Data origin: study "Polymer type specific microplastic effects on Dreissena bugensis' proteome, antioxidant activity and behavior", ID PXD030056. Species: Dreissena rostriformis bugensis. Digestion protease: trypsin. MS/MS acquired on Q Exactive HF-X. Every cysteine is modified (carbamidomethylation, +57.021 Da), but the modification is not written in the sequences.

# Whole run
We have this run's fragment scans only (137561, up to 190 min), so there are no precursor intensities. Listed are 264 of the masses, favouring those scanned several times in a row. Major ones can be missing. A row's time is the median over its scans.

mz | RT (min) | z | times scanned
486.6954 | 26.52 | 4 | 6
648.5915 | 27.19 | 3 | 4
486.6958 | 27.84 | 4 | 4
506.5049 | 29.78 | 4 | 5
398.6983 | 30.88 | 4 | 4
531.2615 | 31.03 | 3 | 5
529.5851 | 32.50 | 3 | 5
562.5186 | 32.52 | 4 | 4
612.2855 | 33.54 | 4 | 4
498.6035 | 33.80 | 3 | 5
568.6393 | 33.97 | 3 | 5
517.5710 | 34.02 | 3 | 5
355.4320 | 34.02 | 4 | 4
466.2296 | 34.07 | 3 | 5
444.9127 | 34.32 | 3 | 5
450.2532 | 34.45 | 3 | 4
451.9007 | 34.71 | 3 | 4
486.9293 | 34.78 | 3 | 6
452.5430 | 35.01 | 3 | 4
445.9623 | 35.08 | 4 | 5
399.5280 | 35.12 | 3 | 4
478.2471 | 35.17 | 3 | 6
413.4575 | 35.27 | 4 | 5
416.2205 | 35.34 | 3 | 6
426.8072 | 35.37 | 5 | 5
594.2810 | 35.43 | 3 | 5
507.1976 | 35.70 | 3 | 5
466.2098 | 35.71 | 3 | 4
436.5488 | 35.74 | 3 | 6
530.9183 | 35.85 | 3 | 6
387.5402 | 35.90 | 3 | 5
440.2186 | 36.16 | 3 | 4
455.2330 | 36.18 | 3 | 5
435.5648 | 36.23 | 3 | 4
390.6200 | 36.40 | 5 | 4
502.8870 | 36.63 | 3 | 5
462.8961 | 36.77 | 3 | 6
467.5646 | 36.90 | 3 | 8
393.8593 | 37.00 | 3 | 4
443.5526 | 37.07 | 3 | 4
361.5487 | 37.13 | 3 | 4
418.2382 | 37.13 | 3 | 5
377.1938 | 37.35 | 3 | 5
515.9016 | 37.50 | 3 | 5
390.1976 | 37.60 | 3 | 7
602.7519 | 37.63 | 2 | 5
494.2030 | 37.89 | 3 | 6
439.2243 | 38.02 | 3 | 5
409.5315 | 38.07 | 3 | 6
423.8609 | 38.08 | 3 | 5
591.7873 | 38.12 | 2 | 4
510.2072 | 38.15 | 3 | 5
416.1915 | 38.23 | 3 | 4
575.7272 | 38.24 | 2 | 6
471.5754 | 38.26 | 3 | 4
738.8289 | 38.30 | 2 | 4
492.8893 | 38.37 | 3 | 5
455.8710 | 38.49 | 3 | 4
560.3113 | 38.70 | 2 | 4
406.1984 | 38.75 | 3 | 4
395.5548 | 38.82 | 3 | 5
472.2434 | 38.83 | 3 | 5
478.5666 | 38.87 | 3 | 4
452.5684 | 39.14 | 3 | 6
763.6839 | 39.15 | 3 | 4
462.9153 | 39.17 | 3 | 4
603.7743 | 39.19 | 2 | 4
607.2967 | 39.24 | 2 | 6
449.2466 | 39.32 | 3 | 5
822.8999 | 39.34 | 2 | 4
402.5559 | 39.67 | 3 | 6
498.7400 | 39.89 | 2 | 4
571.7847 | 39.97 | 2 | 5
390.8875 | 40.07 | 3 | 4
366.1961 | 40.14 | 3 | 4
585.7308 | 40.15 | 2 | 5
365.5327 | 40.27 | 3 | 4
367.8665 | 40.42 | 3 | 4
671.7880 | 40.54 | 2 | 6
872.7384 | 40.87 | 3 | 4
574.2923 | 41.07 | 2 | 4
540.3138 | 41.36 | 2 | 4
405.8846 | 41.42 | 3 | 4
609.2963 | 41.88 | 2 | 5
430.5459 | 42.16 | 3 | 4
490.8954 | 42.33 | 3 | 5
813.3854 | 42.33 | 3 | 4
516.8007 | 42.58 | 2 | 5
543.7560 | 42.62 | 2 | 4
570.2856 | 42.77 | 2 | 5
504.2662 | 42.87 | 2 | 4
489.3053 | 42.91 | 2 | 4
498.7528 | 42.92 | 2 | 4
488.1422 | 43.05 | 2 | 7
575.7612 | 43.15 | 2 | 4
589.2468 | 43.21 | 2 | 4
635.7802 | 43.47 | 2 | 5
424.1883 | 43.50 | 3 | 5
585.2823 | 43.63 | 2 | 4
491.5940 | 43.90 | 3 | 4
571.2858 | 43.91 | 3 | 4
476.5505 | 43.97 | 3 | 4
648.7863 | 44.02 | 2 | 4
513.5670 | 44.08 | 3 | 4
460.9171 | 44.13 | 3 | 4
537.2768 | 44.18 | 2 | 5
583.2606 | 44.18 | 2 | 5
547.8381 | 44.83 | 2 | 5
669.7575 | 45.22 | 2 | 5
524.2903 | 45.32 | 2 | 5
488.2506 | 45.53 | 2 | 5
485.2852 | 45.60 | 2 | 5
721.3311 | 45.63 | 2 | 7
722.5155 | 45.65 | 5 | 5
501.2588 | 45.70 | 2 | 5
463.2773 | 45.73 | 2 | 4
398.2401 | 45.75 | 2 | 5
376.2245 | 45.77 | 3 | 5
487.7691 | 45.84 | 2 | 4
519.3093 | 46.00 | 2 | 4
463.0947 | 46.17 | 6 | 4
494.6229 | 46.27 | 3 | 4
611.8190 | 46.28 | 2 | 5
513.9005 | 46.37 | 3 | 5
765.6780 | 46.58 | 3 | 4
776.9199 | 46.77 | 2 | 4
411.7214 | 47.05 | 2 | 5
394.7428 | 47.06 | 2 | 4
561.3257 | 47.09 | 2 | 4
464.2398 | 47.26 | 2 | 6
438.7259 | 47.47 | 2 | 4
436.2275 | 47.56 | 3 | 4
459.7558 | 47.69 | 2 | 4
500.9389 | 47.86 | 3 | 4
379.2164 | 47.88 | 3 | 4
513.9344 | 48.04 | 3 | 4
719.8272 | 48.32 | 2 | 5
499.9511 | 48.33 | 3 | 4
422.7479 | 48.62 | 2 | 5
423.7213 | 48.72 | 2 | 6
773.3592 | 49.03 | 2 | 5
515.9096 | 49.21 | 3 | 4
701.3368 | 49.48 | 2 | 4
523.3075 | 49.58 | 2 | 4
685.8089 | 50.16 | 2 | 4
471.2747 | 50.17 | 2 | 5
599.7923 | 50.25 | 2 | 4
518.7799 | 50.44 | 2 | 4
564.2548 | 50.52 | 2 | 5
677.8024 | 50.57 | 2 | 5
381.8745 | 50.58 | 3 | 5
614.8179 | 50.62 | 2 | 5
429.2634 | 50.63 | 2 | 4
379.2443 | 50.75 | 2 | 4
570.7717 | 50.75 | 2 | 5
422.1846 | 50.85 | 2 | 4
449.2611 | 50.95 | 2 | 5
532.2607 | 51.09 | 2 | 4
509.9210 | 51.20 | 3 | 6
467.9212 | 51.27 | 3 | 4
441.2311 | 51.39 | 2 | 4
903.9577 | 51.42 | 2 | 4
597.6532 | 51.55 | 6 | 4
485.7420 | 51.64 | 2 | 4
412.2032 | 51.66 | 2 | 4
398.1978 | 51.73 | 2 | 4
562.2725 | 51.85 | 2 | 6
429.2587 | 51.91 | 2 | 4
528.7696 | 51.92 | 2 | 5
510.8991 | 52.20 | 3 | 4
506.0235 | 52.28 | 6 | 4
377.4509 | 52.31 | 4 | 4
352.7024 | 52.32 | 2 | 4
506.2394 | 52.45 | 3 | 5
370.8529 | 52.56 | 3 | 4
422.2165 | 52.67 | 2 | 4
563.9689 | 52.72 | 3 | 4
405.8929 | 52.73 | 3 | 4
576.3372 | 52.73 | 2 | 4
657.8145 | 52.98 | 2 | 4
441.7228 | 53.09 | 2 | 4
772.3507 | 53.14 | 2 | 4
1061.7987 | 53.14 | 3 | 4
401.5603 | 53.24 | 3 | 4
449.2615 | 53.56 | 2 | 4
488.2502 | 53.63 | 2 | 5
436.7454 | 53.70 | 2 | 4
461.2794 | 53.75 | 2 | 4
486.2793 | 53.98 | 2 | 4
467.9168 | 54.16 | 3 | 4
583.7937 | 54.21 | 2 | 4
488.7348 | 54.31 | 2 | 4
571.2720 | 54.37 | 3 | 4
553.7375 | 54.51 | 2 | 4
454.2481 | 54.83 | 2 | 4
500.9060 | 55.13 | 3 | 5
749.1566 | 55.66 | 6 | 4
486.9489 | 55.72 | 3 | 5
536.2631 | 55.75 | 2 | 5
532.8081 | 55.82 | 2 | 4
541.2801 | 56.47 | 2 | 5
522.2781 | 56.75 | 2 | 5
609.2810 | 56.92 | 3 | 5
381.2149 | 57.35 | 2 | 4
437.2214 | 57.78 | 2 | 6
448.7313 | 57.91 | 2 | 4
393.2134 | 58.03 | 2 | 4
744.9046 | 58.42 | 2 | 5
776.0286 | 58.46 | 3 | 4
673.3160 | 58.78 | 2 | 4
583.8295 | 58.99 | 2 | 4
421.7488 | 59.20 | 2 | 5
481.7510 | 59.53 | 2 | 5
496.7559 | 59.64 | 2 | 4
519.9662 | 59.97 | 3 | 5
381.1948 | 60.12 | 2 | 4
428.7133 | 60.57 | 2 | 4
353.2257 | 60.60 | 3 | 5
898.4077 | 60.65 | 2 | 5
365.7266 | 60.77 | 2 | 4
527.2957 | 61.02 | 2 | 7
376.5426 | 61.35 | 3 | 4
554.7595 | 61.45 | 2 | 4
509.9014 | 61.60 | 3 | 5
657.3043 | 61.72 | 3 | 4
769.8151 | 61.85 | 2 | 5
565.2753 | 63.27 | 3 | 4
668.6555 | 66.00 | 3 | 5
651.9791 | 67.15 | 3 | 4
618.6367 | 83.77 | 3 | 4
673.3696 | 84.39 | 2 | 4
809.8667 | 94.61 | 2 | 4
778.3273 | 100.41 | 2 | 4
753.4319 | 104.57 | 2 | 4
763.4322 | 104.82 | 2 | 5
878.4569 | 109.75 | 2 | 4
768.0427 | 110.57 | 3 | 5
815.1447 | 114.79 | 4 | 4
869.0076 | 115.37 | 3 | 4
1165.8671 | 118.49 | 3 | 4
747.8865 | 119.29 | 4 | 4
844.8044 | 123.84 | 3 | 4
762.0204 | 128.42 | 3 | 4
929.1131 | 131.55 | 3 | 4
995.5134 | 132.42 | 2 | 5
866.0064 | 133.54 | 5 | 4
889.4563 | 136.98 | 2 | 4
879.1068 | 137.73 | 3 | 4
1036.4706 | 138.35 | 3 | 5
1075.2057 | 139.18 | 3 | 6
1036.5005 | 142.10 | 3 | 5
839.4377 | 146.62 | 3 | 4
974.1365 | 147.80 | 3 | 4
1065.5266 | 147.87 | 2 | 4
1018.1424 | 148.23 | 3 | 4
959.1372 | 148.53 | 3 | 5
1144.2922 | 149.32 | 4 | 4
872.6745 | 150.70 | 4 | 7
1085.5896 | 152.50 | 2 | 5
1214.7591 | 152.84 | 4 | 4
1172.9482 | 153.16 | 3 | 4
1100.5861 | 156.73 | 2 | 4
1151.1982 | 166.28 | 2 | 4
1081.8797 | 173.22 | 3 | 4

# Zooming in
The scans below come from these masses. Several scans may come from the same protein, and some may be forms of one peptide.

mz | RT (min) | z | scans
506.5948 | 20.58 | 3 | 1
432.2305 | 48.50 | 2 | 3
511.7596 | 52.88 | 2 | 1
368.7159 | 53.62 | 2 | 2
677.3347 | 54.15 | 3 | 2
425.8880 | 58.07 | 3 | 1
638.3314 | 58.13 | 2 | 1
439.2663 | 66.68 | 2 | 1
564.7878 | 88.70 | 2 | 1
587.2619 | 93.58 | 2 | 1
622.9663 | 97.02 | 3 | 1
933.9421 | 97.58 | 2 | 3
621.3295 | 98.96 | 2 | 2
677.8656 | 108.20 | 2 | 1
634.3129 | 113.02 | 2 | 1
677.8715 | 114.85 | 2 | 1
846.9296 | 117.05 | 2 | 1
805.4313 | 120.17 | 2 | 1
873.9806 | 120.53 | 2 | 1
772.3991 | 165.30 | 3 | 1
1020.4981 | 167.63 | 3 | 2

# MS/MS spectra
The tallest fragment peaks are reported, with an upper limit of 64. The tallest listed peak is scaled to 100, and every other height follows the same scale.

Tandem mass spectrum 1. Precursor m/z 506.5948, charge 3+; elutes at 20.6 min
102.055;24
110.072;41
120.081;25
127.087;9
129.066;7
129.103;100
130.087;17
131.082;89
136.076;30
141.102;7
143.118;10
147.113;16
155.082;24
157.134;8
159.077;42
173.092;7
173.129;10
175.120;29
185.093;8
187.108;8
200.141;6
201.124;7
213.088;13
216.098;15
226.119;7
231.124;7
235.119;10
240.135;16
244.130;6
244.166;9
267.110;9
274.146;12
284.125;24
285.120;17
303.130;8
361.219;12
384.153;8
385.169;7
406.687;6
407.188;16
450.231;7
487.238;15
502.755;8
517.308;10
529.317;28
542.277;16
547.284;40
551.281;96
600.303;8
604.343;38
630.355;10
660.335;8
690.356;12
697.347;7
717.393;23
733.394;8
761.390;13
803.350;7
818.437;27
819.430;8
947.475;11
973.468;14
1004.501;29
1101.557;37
Top candidate: QVESDVTITYHPK isolated at M+1
Match confidence: unlikely
Other possibilities: TESKNENLDLLNK [unlikely]
Different peptides fit this precursor.
From: Uncharacterized protein (DPMN_105037, A0A9D4HGB3, Dreissena polymorpha), if the peptide is right
Explained peaks for the leading candidate: 102.055: E immonium; 110.072: H immonium; 129.103: y1-H2O; 130.087: y1-NH3; 136.076: Y immonium; 147.113: y1; 200.141: a2; 244.166: y2; 973.468: b9

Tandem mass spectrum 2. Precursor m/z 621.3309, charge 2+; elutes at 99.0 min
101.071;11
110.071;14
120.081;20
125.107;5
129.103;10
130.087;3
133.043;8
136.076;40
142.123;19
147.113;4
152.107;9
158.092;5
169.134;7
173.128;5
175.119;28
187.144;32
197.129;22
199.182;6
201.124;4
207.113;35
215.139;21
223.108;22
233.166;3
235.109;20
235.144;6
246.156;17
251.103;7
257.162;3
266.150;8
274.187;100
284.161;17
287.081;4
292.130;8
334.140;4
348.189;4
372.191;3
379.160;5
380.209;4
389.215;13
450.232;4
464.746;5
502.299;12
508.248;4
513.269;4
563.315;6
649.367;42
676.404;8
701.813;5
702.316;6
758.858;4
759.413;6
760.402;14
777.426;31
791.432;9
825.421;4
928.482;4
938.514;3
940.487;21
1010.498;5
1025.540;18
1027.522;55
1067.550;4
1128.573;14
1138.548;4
Top candidate: LTSYQFLDVR
Match confidence: confident
From: Secreted protein (DPMN_122043, A0A9D4JU41, Dreissena polymorpha)
Explained peaks: 101.071: Q immonium; 120.081: F immonium; 136.076: Y immonium; 158.092: y1-NH3; 175.119: y1; 187.144: a2; 197.129: b2-H2O; 215.139: b2; 223.108: int(SY-CO); 251.103: int(SY); 257.162: y2-NH3; 274.187: y2; 284.161: b3-H2O; 292.130: int(YQ); 372.191: y3-NH3; 379.160: int(SYQ); 380.209: y6-H2O++; 389.215: y3; 502.299: y4; 649.367: y5; 759.413: y6-H2O; 760.402: y6-NH3; 777.426: y6; 940.487: y7; 1010.498: y8-NH3; 1027.522: y8; 1067.550: b9; 1128.573: y9

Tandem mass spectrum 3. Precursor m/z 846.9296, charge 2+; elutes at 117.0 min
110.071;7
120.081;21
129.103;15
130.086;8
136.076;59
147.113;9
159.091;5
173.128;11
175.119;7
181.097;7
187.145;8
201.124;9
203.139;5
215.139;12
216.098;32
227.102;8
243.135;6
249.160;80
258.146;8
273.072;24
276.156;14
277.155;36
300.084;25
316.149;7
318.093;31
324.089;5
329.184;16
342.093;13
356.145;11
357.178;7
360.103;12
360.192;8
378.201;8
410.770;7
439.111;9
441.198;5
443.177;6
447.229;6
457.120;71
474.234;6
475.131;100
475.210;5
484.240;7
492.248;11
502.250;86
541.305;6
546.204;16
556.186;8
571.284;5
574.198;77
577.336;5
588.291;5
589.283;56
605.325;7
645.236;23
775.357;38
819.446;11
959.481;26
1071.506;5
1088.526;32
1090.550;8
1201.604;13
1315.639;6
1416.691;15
Top candidate: YITNIELAWSPEEK
Match confidence: confident
From: Uncharacterized protein (DPMN_105037, A0A9D4HGB3, Dreissena polymorpha)
Explained peaks: 129.103: y1-H2O; 130.086: y1-NH3; 136.076: Y immonium; 147.113: y1; 159.091: W immonium; 187.145: int(IT-CO); 215.139: int(IT); 216.098: int(TN); 227.102: int(PE); 243.135: int(IE); 249.160: a2; 258.146: y2-H2O; 276.156: y2; 277.155: b2; 329.184: int(ITN); 356.145: int(PEE); 357.178: int(NIE); 360.192: b3-H2O; 378.201: b3; 443.177: int(SPEE); 474.234: b4-H2O; 475.210: b4-NH3; 484.240: y4-H2O; 492.248: b4; 502.250: y4; 577.336: a5; 588.291: b5-NH3; 589.283: y5; 605.325: b5; 775.357: y6; 959.481: y8; 1071.506: y9-NH3; 1088.526: y9; 1201.604: y10; 1315.639: y11; 1416.691: y12

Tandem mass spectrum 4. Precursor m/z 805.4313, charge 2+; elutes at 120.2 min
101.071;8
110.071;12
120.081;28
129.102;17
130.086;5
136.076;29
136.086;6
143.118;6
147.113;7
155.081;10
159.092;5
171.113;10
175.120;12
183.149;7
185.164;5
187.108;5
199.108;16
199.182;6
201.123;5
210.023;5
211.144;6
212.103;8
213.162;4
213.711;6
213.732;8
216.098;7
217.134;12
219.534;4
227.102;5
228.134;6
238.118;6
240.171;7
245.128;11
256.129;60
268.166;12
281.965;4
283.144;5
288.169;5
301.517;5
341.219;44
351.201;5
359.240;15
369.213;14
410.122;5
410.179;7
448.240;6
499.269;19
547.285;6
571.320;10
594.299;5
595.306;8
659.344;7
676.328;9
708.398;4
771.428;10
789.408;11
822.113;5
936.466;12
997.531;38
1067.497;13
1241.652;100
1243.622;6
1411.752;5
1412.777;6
Top candidate: unidentified

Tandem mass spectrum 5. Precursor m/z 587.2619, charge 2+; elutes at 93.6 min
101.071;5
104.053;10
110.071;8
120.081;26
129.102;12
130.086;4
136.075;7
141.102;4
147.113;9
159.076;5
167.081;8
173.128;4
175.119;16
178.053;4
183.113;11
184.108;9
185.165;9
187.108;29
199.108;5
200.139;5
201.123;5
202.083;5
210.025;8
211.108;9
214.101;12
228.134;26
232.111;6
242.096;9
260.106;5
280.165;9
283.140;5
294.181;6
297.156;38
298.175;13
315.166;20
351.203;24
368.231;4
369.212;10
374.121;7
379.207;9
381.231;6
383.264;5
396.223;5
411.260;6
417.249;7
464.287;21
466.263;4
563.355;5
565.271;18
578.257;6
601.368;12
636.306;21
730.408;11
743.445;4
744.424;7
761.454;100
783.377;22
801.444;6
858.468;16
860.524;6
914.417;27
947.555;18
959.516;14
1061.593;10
Top candidate: QMMFAGEFGR
Match confidence: confident
From: Uncharacterized protein (DPMN_105037, A0A9D4HGB3, Dreissena polymorpha)
Explained peaks: 101.071: a1; 104.053: M immonium; 120.081: F immonium; 175.119: y1; 232.111: a2; 242.096: b2-H2O; 260.106: b2; 283.140: y5++; 374.121: b3-NH3; 379.207: y3; 565.271: y5; 578.257: p-H2O++; 636.306: y6; 783.377: y7; 914.417: y8
Likely interfering peptide: INSVPTVIGFK [z=2] - 147.113: y1; 228.134: b2; 294.181: y2; 315.166: b3; 351.203: y3; 464.287: y4; 563.355: y5; 761.454: y7; 860.524: y8; 947.555: y9; 1061.593: y10

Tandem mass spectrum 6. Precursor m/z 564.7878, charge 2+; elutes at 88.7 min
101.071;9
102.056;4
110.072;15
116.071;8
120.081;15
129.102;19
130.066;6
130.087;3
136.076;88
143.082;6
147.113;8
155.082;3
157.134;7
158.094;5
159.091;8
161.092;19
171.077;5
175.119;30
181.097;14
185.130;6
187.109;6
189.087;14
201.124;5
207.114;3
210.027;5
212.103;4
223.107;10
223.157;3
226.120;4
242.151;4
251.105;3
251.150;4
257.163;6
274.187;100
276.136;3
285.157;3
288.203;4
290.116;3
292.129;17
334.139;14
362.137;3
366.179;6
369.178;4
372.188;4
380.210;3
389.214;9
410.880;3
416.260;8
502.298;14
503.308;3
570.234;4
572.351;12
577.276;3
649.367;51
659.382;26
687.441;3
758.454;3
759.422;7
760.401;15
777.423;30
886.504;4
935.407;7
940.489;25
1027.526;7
Relative to scan 2, this peptide measures about 113.09 Da lighter. Shared peaks include scan 2's y1, y2, y3, y4, y5, y6, y7 and y8.
Top candidate: TSYQFLDVR
Match confidence: confident
From: Secreted protein (DPMN_122043, A0A9D4JU41, Dreissena polymorpha)
Explained peaks: 101.071: Q immonium; 120.081: F immonium; 136.076: Y immonium; 158.094: y1-NH3; 161.092: a2; 171.077: b2-H2O; 175.119: y1; 189.087: b2; 223.107: int(SY-CO); 251.105: int(SY); 257.163: y2-NH3; 274.187: y2; 276.136: int(QF); 292.129: int(YQ); 334.139: b3-H2O; 372.188: y3-NH3; 380.210: y6-H2O++; 389.214: y3; 502.298: y4; 649.367: y5; 759.422: y6-H2O; 760.401: y6-NH3; 777.423: y6; 940.489: y7; 1027.526: y8

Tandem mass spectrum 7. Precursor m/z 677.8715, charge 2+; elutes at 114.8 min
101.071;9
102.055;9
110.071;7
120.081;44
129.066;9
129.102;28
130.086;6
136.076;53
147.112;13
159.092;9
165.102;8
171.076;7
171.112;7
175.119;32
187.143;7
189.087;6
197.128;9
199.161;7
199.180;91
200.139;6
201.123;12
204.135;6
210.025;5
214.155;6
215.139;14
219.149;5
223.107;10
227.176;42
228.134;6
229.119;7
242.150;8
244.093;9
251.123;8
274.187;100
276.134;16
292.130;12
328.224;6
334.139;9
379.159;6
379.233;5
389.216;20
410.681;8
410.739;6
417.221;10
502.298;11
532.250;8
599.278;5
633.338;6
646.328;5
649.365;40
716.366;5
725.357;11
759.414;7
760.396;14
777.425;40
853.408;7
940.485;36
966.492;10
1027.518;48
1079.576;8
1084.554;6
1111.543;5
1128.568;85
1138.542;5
Against scan 2, the neutral mass is about 113.08 Da heavier. Recurring here: that scan's y2, y3, y4, y5, y6, y7, y8 and y9. Moved by the same mass: that scan's b2 to 328.224 (b3 here).
Top candidate: LLTSYQFLDVR
Match confidence: confident
From: Secreted protein (DPMN_122043, A0A9D4JU41, Dreissena polymorpha)
Explained peaks: 101.071: Q immonium; 120.081: F immonium; 136.076: Y immonium; 171.076: int(TS-H2O); 175.119: y1; 187.143: int(LT-CO); 189.087: int(TS); 197.128: int(LT-H2O); 199.180: a2; 201.123: int(LD-CO); 215.139: int(LT); 227.176: b2; 229.119: int(LD); 274.187: y2; 276.134: int(QF); 292.130: int(YQ); 328.224: b3; 379.159: int(SYQ); 389.216: y3; 502.298: y4; 649.365: y5; 759.414: y6-H2O; 760.396: y6-NH3; 777.425: y6; 940.485: y7; 1027.518: y8; 1111.543: y9-NH3; 1128.568: y9

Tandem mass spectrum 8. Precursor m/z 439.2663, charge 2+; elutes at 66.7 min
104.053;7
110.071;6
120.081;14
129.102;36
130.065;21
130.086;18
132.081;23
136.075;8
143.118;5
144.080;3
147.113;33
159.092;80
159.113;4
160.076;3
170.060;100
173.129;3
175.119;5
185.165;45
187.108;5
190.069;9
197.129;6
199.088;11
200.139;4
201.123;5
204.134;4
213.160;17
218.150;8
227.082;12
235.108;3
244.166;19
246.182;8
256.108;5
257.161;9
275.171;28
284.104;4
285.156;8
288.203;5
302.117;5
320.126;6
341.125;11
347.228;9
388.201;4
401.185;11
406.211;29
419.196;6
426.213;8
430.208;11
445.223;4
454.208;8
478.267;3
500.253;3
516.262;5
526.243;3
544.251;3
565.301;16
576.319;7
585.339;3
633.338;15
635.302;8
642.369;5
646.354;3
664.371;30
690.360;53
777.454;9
Top candidate: VLVSMTVK isolated at M+1
Match confidence: confident
From: Uncharacterized protein (DPMN_105037, A0A9D4HGB3, Dreissena polymorpha)
Explained peaks: 104.053: M immonium; 129.102: y1-H2O; 130.086: y1-NH3; 147.113: y1; 185.165: a2; 213.160: b2; 246.182: y2; 302.117: int(SMT-H2O); 320.126: int(SMT); 347.228: y3; 419.196: int(VSMT); 478.267: y4; 565.301: y5; 646.354: y6-H2O; 664.371: y6; 777.454: y7

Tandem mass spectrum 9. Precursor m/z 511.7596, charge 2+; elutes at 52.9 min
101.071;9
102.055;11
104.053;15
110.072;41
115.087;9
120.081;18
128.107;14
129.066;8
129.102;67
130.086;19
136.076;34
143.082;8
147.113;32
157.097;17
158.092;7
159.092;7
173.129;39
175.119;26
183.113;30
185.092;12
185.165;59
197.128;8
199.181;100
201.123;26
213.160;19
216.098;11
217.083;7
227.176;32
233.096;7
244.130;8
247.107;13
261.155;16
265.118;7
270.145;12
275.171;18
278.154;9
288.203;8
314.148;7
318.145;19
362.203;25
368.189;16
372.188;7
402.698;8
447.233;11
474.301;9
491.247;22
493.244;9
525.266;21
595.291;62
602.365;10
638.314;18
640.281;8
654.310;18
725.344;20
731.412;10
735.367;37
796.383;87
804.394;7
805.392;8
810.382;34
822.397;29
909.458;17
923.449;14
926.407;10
Top candidate: VTSPFTENK
Match confidence: confident
From: Uncharacterized protein (DPMN_105037, A0A9D4HGB3, Dreissena polymorpha)
Explained peaks: 102.055: E immonium; 120.081: F immonium; 129.102: y1-H2O; 130.086: y1-NH3; 147.113: y1; 173.129: a2; 183.113: b2-H2O; 201.123: b2; 244.130: y2-NH3; 261.155: y2; 270.145: b3-H2O; 368.189: y6++; 372.188: y3-H2O; 402.698: y7-H2O++; 491.247: y4; 638.314: y5; 735.367: y6; 804.394: y7-H2O; 822.397: y7; 923.449: y8

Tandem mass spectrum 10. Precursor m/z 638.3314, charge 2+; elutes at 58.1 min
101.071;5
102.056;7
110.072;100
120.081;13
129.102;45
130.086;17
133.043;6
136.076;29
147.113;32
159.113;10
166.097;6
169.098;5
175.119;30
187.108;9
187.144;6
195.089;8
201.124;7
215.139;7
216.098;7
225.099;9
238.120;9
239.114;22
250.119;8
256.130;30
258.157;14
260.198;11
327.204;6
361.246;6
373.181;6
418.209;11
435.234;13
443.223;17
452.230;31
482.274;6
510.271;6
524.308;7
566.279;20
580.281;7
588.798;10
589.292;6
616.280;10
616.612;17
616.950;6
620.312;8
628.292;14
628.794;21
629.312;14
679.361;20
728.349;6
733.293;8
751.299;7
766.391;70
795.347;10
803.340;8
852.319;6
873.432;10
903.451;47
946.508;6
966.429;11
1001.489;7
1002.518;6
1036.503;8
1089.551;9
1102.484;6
Top candidate: VSSVHSIMPYR
Match confidence: confident
From: Uncharacterized protein (DPMN_105037, A0A9D4HGB3, Dreissena polymorpha)
Explained peaks: 110.072: H immonium; 136.076: Y immonium; 159.113: a2; 169.098: b2-H2O; 175.119: y1; 187.108: b2; 201.124: int(SI); 225.099: int(HS); 256.130: b3-H2O; 418.209: y3-NH3; 435.234: y3; 443.223: y7-H2O++; 452.230: y7++; 482.274: a5; 510.271: b5; 566.279: y4; 580.281: y10-NH3++; 588.798: y10++; 679.361: y5; 766.391: y6; 903.451: y7; 1002.518: y8; 1089.551: y9

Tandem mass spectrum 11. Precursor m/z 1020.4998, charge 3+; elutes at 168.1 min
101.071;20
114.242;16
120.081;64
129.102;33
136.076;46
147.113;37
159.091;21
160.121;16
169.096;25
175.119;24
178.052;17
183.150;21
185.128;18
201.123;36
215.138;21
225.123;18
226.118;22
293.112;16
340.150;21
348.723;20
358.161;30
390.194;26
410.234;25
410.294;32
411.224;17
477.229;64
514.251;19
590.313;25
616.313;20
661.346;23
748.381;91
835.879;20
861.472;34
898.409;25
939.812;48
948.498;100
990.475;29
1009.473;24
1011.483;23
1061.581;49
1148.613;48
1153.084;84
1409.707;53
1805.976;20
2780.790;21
Top candidate: unidentified

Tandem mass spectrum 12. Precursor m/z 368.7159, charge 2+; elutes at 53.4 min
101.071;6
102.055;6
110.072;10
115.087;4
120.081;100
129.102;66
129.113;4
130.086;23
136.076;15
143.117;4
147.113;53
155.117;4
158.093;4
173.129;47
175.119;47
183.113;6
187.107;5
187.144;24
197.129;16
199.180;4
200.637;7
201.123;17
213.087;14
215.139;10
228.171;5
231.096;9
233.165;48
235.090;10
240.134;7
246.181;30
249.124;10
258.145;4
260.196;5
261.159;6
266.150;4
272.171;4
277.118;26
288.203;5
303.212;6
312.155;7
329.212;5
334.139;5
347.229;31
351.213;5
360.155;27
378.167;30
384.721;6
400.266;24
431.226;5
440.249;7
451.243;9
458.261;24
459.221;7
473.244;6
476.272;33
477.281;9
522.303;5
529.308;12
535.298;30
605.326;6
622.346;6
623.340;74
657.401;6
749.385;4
Top candidate: unknown

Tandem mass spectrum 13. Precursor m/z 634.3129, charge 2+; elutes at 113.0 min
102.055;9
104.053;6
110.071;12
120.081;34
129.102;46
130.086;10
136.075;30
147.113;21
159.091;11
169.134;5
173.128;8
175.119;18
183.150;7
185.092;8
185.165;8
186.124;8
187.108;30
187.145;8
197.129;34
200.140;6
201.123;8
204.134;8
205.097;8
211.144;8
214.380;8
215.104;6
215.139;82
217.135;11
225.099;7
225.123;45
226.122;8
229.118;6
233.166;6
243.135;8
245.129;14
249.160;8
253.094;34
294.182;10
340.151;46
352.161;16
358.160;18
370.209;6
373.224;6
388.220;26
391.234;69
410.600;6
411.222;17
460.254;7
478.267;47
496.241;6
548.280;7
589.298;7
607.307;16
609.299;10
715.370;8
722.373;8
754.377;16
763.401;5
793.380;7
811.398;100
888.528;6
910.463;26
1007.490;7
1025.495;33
Top candidate: ELDVGFESPFK
Match confidence: confident
From: Uncharacterized protein (DPMN_105037, A0A9D4HGB3, Dreissena polymorpha)
Explained peaks: 102.055: a1; 120.081: F immonium; 129.102: y1-H2O; 130.086: y1-NH3; 147.113: y1; 185.092: int(SP); 187.108: int(DV-CO); 201.123: int(LD-CO); 205.097: int(GF); 215.104: int(DV); 215.139: a2; 217.135: int(PF-CO); 225.123: b2-H2O; 229.118: int(LD); 243.135: b2; 245.129: int(PF); 294.182: y2; 340.151: b3-H2O; 358.160: b3; 373.224: y3-H2O; 391.234: y3; 460.254: y4-H2O; 478.267: y4; 496.241: b5-H2O; 589.298: y5-H2O; 607.307: y5; 754.377: y6; 793.380: y7-H2O; 811.398: y7; 910.463: y8; 1007.490: y9-H2O; 1025.495: y9

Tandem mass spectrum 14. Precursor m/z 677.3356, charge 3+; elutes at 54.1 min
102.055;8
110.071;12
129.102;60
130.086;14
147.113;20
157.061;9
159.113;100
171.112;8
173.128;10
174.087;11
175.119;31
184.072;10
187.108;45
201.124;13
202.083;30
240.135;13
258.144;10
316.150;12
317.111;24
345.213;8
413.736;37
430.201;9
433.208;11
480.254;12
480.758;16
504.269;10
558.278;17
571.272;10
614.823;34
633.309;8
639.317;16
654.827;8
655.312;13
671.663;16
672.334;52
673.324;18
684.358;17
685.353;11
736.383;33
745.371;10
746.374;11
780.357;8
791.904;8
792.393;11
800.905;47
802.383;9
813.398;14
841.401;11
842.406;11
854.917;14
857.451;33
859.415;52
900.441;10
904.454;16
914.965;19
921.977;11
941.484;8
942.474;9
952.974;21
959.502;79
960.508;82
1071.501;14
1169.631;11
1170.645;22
Top candidate: not identified

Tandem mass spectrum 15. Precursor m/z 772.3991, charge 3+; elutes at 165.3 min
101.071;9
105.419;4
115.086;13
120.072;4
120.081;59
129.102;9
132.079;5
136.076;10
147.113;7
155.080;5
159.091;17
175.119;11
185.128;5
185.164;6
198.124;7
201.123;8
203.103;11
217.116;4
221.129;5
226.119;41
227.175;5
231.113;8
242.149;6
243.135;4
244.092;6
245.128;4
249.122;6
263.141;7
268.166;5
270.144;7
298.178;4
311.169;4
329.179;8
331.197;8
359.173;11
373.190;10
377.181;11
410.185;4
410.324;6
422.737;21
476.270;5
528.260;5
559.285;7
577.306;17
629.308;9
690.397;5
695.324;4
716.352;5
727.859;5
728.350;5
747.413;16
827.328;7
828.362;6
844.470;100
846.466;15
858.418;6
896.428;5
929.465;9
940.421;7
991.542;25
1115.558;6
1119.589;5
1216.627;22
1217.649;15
Top candidate: FTQISLSSSFPQFPGLTAVMR isolated at M+1
Match confidence: likely
Other possibilities: FTQISLSSSFPQ(deam)FPGLTAVMR [unlikely]
Deamidation and a 13C precursor both add about 1 Da.
From: Uncharacterized protein (DPMN_105037, A0A9D4HGB3, Dreissena polymorpha)
Explained peaks for the leading candidate: 101.071: Q immonium; 120.081: F immonium; 155.080: int(PG); 175.119: y1; 198.124: int(PQ-CO); 201.123: int(IS); 221.129: a2; 226.119: int(PQ); 231.113: b2-H2O; 242.149: int(QI); 245.128: int(FP); 249.122: b2; 268.166: int(PGL); 311.169: int(QIS-H2O); 329.179: int(QIS); 359.173: b3-H2O; 377.181: b3; 422.737: y8++; 476.270: y4; 559.285: b5-H2O; 577.306: b5; 690.397: y6; 747.413: y7; 844.470: y8; 991.542: y9; 1119.589: y10; 1216.627: y11

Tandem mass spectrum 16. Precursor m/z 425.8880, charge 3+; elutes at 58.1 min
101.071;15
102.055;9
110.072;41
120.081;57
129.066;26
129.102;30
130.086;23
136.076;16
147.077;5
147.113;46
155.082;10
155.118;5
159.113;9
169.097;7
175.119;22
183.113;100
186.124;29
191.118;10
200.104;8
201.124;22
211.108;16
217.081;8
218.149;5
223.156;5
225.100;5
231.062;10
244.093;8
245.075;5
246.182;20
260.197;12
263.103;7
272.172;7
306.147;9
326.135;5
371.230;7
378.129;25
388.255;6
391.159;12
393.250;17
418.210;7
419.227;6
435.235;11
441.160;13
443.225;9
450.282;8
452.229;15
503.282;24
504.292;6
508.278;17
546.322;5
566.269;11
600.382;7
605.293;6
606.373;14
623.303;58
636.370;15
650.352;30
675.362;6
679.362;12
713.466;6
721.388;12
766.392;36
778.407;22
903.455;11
The same neutral mass as scan 10, in a different charge state and at about the same time. Recurring here: scan 10's y1, y3, y5, y6, y7 and y7++.
Top candidate: VSSVHSIMPYR
Match confidence: confident
From: Uncharacterized protein (DPMN_105037, A0A9D4HGB3, Dreissena polymorpha)
Explained peaks: 110.072: H immonium; 136.076: Y immonium; 159.113: a2; 169.097: b2-H2O; 175.119: y1; 418.210: y3-NH3; 435.235: y3; 443.225: y7-H2O++; 452.229: y7++; 679.362: y5; 766.392: y6; 903.455: y7
Likely interfering peptide: AGAFDQLK [z=2] - 129.066: b2; 147.113: y1; 200.104: b3; 260.197: y2; 388.255: y3; 503.282: y4; 650.352: y5; 721.388: y6; 778.407: y7

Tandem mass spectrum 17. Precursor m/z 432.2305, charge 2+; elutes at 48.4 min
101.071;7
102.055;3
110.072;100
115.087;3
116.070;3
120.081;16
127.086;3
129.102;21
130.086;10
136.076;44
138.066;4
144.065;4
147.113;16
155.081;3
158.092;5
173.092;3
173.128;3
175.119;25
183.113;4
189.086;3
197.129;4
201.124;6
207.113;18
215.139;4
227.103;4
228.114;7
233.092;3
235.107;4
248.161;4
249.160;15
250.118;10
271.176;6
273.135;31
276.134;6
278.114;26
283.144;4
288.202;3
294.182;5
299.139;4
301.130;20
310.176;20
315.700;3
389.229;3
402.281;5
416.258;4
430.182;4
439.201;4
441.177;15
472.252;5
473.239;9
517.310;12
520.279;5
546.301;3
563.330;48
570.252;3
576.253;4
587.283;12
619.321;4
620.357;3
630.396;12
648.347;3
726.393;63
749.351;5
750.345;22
Top candidate: TSASTQIR
Match confidence: likely
From: Uncharacterized protein (DPMN_082054, A0A9D4BH40, Dreissena polymorpha), if the peptide is right
Explained peaks: 101.071: Q immonium; 158.092: y1-NH3; 175.119: y1; 189.086: b2; 271.176: y2-NH3; 288.202: y2; 416.258: y3; 517.310: y4; 576.253: b6

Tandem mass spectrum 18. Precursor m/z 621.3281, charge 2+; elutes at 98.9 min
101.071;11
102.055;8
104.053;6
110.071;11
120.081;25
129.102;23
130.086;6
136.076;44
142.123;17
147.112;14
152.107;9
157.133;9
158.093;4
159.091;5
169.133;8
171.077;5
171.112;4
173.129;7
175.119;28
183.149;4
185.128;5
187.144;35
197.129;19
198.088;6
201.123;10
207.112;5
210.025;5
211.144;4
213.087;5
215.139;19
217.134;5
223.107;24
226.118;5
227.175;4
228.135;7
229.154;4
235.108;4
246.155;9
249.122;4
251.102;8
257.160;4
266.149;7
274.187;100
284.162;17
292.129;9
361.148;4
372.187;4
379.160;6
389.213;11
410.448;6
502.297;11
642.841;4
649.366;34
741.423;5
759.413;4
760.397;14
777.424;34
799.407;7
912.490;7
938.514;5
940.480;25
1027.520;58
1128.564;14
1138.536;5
The same precursor as scan 2 and at about the same time. Shared peaks include scan 2's y2, y3, y4, y5, y6, y7, y8 and y9.
Top candidate: LTSYQFLDVR
Match confidence: confident
From: Secreted protein (DPMN_122043, A0A9D4JU41, Dreissena polymorpha)
Explained peaks: 101.071: Q immonium; 120.081: F immonium; 136.076: Y immonium; 158.093: y1-NH3; 175.119: y1; 187.144: a2; 197.129: b2-H2O; 215.139: b2; 223.107: int(SY-CO); 251.102: int(SY); 257.160: y2-NH3; 274.187: y2; 284.162: b3-H2O; 292.129: int(YQ); 361.148: int(SYQ-H2O); 372.187: y3-NH3; 379.160: int(SYQ); 389.213: y3; 502.297: y4; 649.366: y5; 759.413: y6-H2O; 760.397: y6-NH3; 777.424: y6; 940.480: y7; 1027.520: y8; 1128.564: y9

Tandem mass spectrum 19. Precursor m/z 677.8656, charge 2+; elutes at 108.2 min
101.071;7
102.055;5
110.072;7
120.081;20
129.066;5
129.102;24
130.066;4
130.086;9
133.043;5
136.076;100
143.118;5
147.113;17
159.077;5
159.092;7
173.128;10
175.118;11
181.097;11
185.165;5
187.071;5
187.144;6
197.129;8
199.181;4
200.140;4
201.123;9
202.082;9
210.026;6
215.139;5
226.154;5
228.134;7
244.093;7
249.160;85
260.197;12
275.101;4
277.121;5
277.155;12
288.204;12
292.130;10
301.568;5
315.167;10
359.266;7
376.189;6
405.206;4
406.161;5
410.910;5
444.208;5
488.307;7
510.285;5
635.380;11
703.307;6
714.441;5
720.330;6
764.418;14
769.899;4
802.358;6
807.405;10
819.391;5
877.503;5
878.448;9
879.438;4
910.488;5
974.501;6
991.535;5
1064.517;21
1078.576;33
Top candidate: YISNLEFEVIK
Match confidence: confident
From: Uncharacterized protein (DPMN_105037, A0A9D4HGB3, Dreissena polymorpha)
Explained peaks: 102.055: E immonium; 120.081: F immonium; 129.102: y1-H2O; 130.086: y1-NH3; 136.076: Y immonium; 147.113: y1; 173.128: int(IS-CO); 200.140: int(NL-CO); 201.123: int(IS); 202.082: int(SN); 228.134: int(NL); 249.160: a2; 260.197: y2; 277.121: int(EF); 277.155: b2; 315.167: int(ISN); 359.266: y3; 376.189: int(FEV); 406.161: int(EFE); 444.208: int(SNLE); 488.307: y4; 635.380: y5; 764.418: y6; 877.503: y7; 1078.576: y9

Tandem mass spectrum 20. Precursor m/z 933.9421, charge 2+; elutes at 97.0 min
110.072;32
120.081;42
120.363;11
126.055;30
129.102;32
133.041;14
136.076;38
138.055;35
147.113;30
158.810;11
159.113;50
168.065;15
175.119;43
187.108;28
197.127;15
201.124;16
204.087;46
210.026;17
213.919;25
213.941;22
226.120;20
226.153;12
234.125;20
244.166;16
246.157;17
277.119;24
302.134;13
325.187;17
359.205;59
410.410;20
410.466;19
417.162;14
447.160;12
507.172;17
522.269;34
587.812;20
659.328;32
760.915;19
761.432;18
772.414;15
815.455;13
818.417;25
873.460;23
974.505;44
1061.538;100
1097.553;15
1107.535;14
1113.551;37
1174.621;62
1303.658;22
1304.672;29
Top candidate: SVDDFEISTTLHYPSR
Match confidence: confident
From: Uncharacterized protein (DPMN_105037, A0A9D4HGB3, Dreissena polymorpha)
Explained peaks: 110.072: H immonium; 120.081: F immonium; 136.076: Y immonium; 159.113: a2; 175.119: y1; 187.108: b2; 201.124: int(IS); 277.119: int(FE); 302.134: b3; 359.205: y3; 417.162: b4; 507.172: int(DDFE); 522.269: y4; 587.812: y10++; 659.328: y5; 772.414: y6; 873.460: y7; 974.505: y8; 1061.538: y9; 1174.621: y10; 1303.658: y11; 1304.672: y11 M+1

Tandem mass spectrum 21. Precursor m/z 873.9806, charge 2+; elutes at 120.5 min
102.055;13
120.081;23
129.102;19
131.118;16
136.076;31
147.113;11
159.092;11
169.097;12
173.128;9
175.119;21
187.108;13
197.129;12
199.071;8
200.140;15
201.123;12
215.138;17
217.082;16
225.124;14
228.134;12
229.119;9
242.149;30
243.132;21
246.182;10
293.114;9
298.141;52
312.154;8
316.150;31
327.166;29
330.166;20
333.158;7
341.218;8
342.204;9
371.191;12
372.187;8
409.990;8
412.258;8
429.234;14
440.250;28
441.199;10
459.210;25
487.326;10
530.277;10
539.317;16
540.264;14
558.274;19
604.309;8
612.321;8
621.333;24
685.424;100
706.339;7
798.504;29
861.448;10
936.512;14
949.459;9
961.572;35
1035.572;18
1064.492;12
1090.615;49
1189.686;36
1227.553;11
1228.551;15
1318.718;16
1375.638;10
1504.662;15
Top candidate: VST(fo)LEVEYLPTQVIK
Match confidence: probable
From: Uncharacterized protein (DPMN_105037, A0A9D4HGB3, Dreissena polymorpha)
Explained peaks: 102.055: E immonium; 129.102: y1-H2O; 136.076: Y immonium; 147.113: y1; 169.097: b2-H2O; 187.108: b2; 199.071: int(ST(fo)-H2O); 200.140: int(QV-CO); 201.123: int(EV-CO); 215.138: int(T(fo)L-CO); 217.082: int(ST(fo)); 225.124: int(T(fo)L-H2O); 228.134: int(QV); 229.119: int(EV); 243.132: int(T(fo)L); 293.114: int(EY); 298.141: b3-H2O; 312.154: int(ST(fo)L-H2O); 316.150: b3; 327.166: int(PTQ); 330.166: int(ST(fo)L); 341.218: int(QVI); 342.204: int(LEV); 429.234: b4; 440.250: int(LPTQ); 459.210: int(ST(fo)LE); 487.326: y4; 539.317: int(PTQVI); 540.264: b5-H2O; 558.274: b5; 685.424: y6; 798.504: y7; 949.459: b8; 961.572: y8; 1090.615: y9; 1189.686: y10; 1318.718: y11

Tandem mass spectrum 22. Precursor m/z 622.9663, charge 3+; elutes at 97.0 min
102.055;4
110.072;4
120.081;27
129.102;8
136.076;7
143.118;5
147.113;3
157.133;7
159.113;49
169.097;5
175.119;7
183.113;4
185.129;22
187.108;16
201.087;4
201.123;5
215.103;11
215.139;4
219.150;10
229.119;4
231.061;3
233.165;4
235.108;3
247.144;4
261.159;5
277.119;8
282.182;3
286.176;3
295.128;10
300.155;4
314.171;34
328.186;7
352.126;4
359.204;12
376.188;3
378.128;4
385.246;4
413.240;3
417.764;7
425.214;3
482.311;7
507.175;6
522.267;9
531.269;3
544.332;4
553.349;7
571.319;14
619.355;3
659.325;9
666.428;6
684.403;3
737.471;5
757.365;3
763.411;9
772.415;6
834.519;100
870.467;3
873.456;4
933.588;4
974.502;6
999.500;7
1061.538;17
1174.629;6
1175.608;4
The same neutral mass as scan 20, at another charge and at about the same time. The peaks in common include that scan's y3, y4, y5, y6, y7, y8, y9 and y10.
Top candidate: SVDDFEISTTLHYPSR
Match confidence: confident
From: Uncharacterized protein (DPMN_105037, A0A9D4HGB3, Dreissena polymorpha)
Explained peaks: 102.055: E immonium; 110.072: H immonium; 120.081: F immonium; 136.076: Y immonium; 159.113: a2; 169.097: b2-H2O; 175.119: y1; 187.108: b2; 359.204: y3; 378.128: int(DDF); 507.175: int(DDFE); 522.267: y4; 531.269: y9++; 659.325: y5; 772.415: y6; 873.456: y7; 974.502: y8; 1061.538: y9; 1174.629: y10

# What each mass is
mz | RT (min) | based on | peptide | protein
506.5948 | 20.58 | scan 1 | QVESDVTITYHPK isolated at M+1 (only a guess) | Uncharacterized protein (A0A9D4HGB3), if the peptide is right
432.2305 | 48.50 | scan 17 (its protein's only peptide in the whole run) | TSASTQIR (uncertain) | Uncharacterized protein (A0A9D4BH40), if the peptide is right (rests on one peptide)
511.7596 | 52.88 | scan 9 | VTSPFTENK | Uncharacterized protein (A0A9D4HGB3)
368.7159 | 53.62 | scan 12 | not assigned | -
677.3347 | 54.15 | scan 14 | not assigned | -
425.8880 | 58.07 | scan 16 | VSSVHSIMPYR | Uncharacterized protein (A0A9D4HGB3)
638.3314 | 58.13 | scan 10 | VSSVHSIMPYR | Uncharacterized protein (A0A9D4HGB3)
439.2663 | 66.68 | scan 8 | VLVSMTVK isolated at M+1 | Uncharacterized protein (A0A9D4HGB3)
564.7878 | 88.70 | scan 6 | TSYQFLDVR | Secreted protein (A0A9D4JU41)
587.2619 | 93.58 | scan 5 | QMMFAGEFGR | Uncharacterized protein (A0A9D4HGB3)
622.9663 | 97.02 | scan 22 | SVDDFEISTTLHYPSR | Uncharacterized protein (A0A9D4HGB3)
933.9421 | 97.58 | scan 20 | SVDDFEISTTLHYPSR | Uncharacterized protein (A0A9D4HGB3)
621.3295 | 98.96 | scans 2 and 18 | LTSYQFLDVR | Secreted protein (A0A9D4JU41)
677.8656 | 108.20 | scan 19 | YISNLEFEVIK | Uncharacterized protein (A0A9D4HGB3)
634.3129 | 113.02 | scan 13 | ELDVGFESPFK | Uncharacterized protein (A0A9D4HGB3)
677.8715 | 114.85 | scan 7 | LLTSYQFLDVR | Secreted protein (A0A9D4JU41)
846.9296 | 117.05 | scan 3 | YITNIELAWSPEEK | Uncharacterized protein (A0A9D4HGB3)
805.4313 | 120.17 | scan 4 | not assigned | -
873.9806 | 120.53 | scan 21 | VST(fo)LEVEYLPTQVIK | Uncharacterized protein (A0A9D4HGB3)
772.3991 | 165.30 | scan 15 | FTQISLSSSFPQFPGLTAVMR isolated at M+1 (uncertain) | Uncharacterized protein (A0A9D4HGB3)
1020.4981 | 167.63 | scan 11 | not assigned | -

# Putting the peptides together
- Scans 2, 6, 7 and 18: 3 peptides of Secreted protein (DPMN_122043, A0A9D4JU41, Dreissena polymorpha). These scans cover residues 192-202 of its 227 residues.
- Scans 3, 5, 8, 9, 10, 13, 15, 16, 19, 20, 21 and 22: 10 peptides of Uncharacterized protein (DPMN_105037, A0A9D4HGB3, Dreissena polymorpha). These scans cover residues 56-65, 71-81, 207-222, 236-249, 268-278, 310-317, 578-588, 671-691, 758-772 and 791-799 of its 857 residues. Scan 1 may belong here too.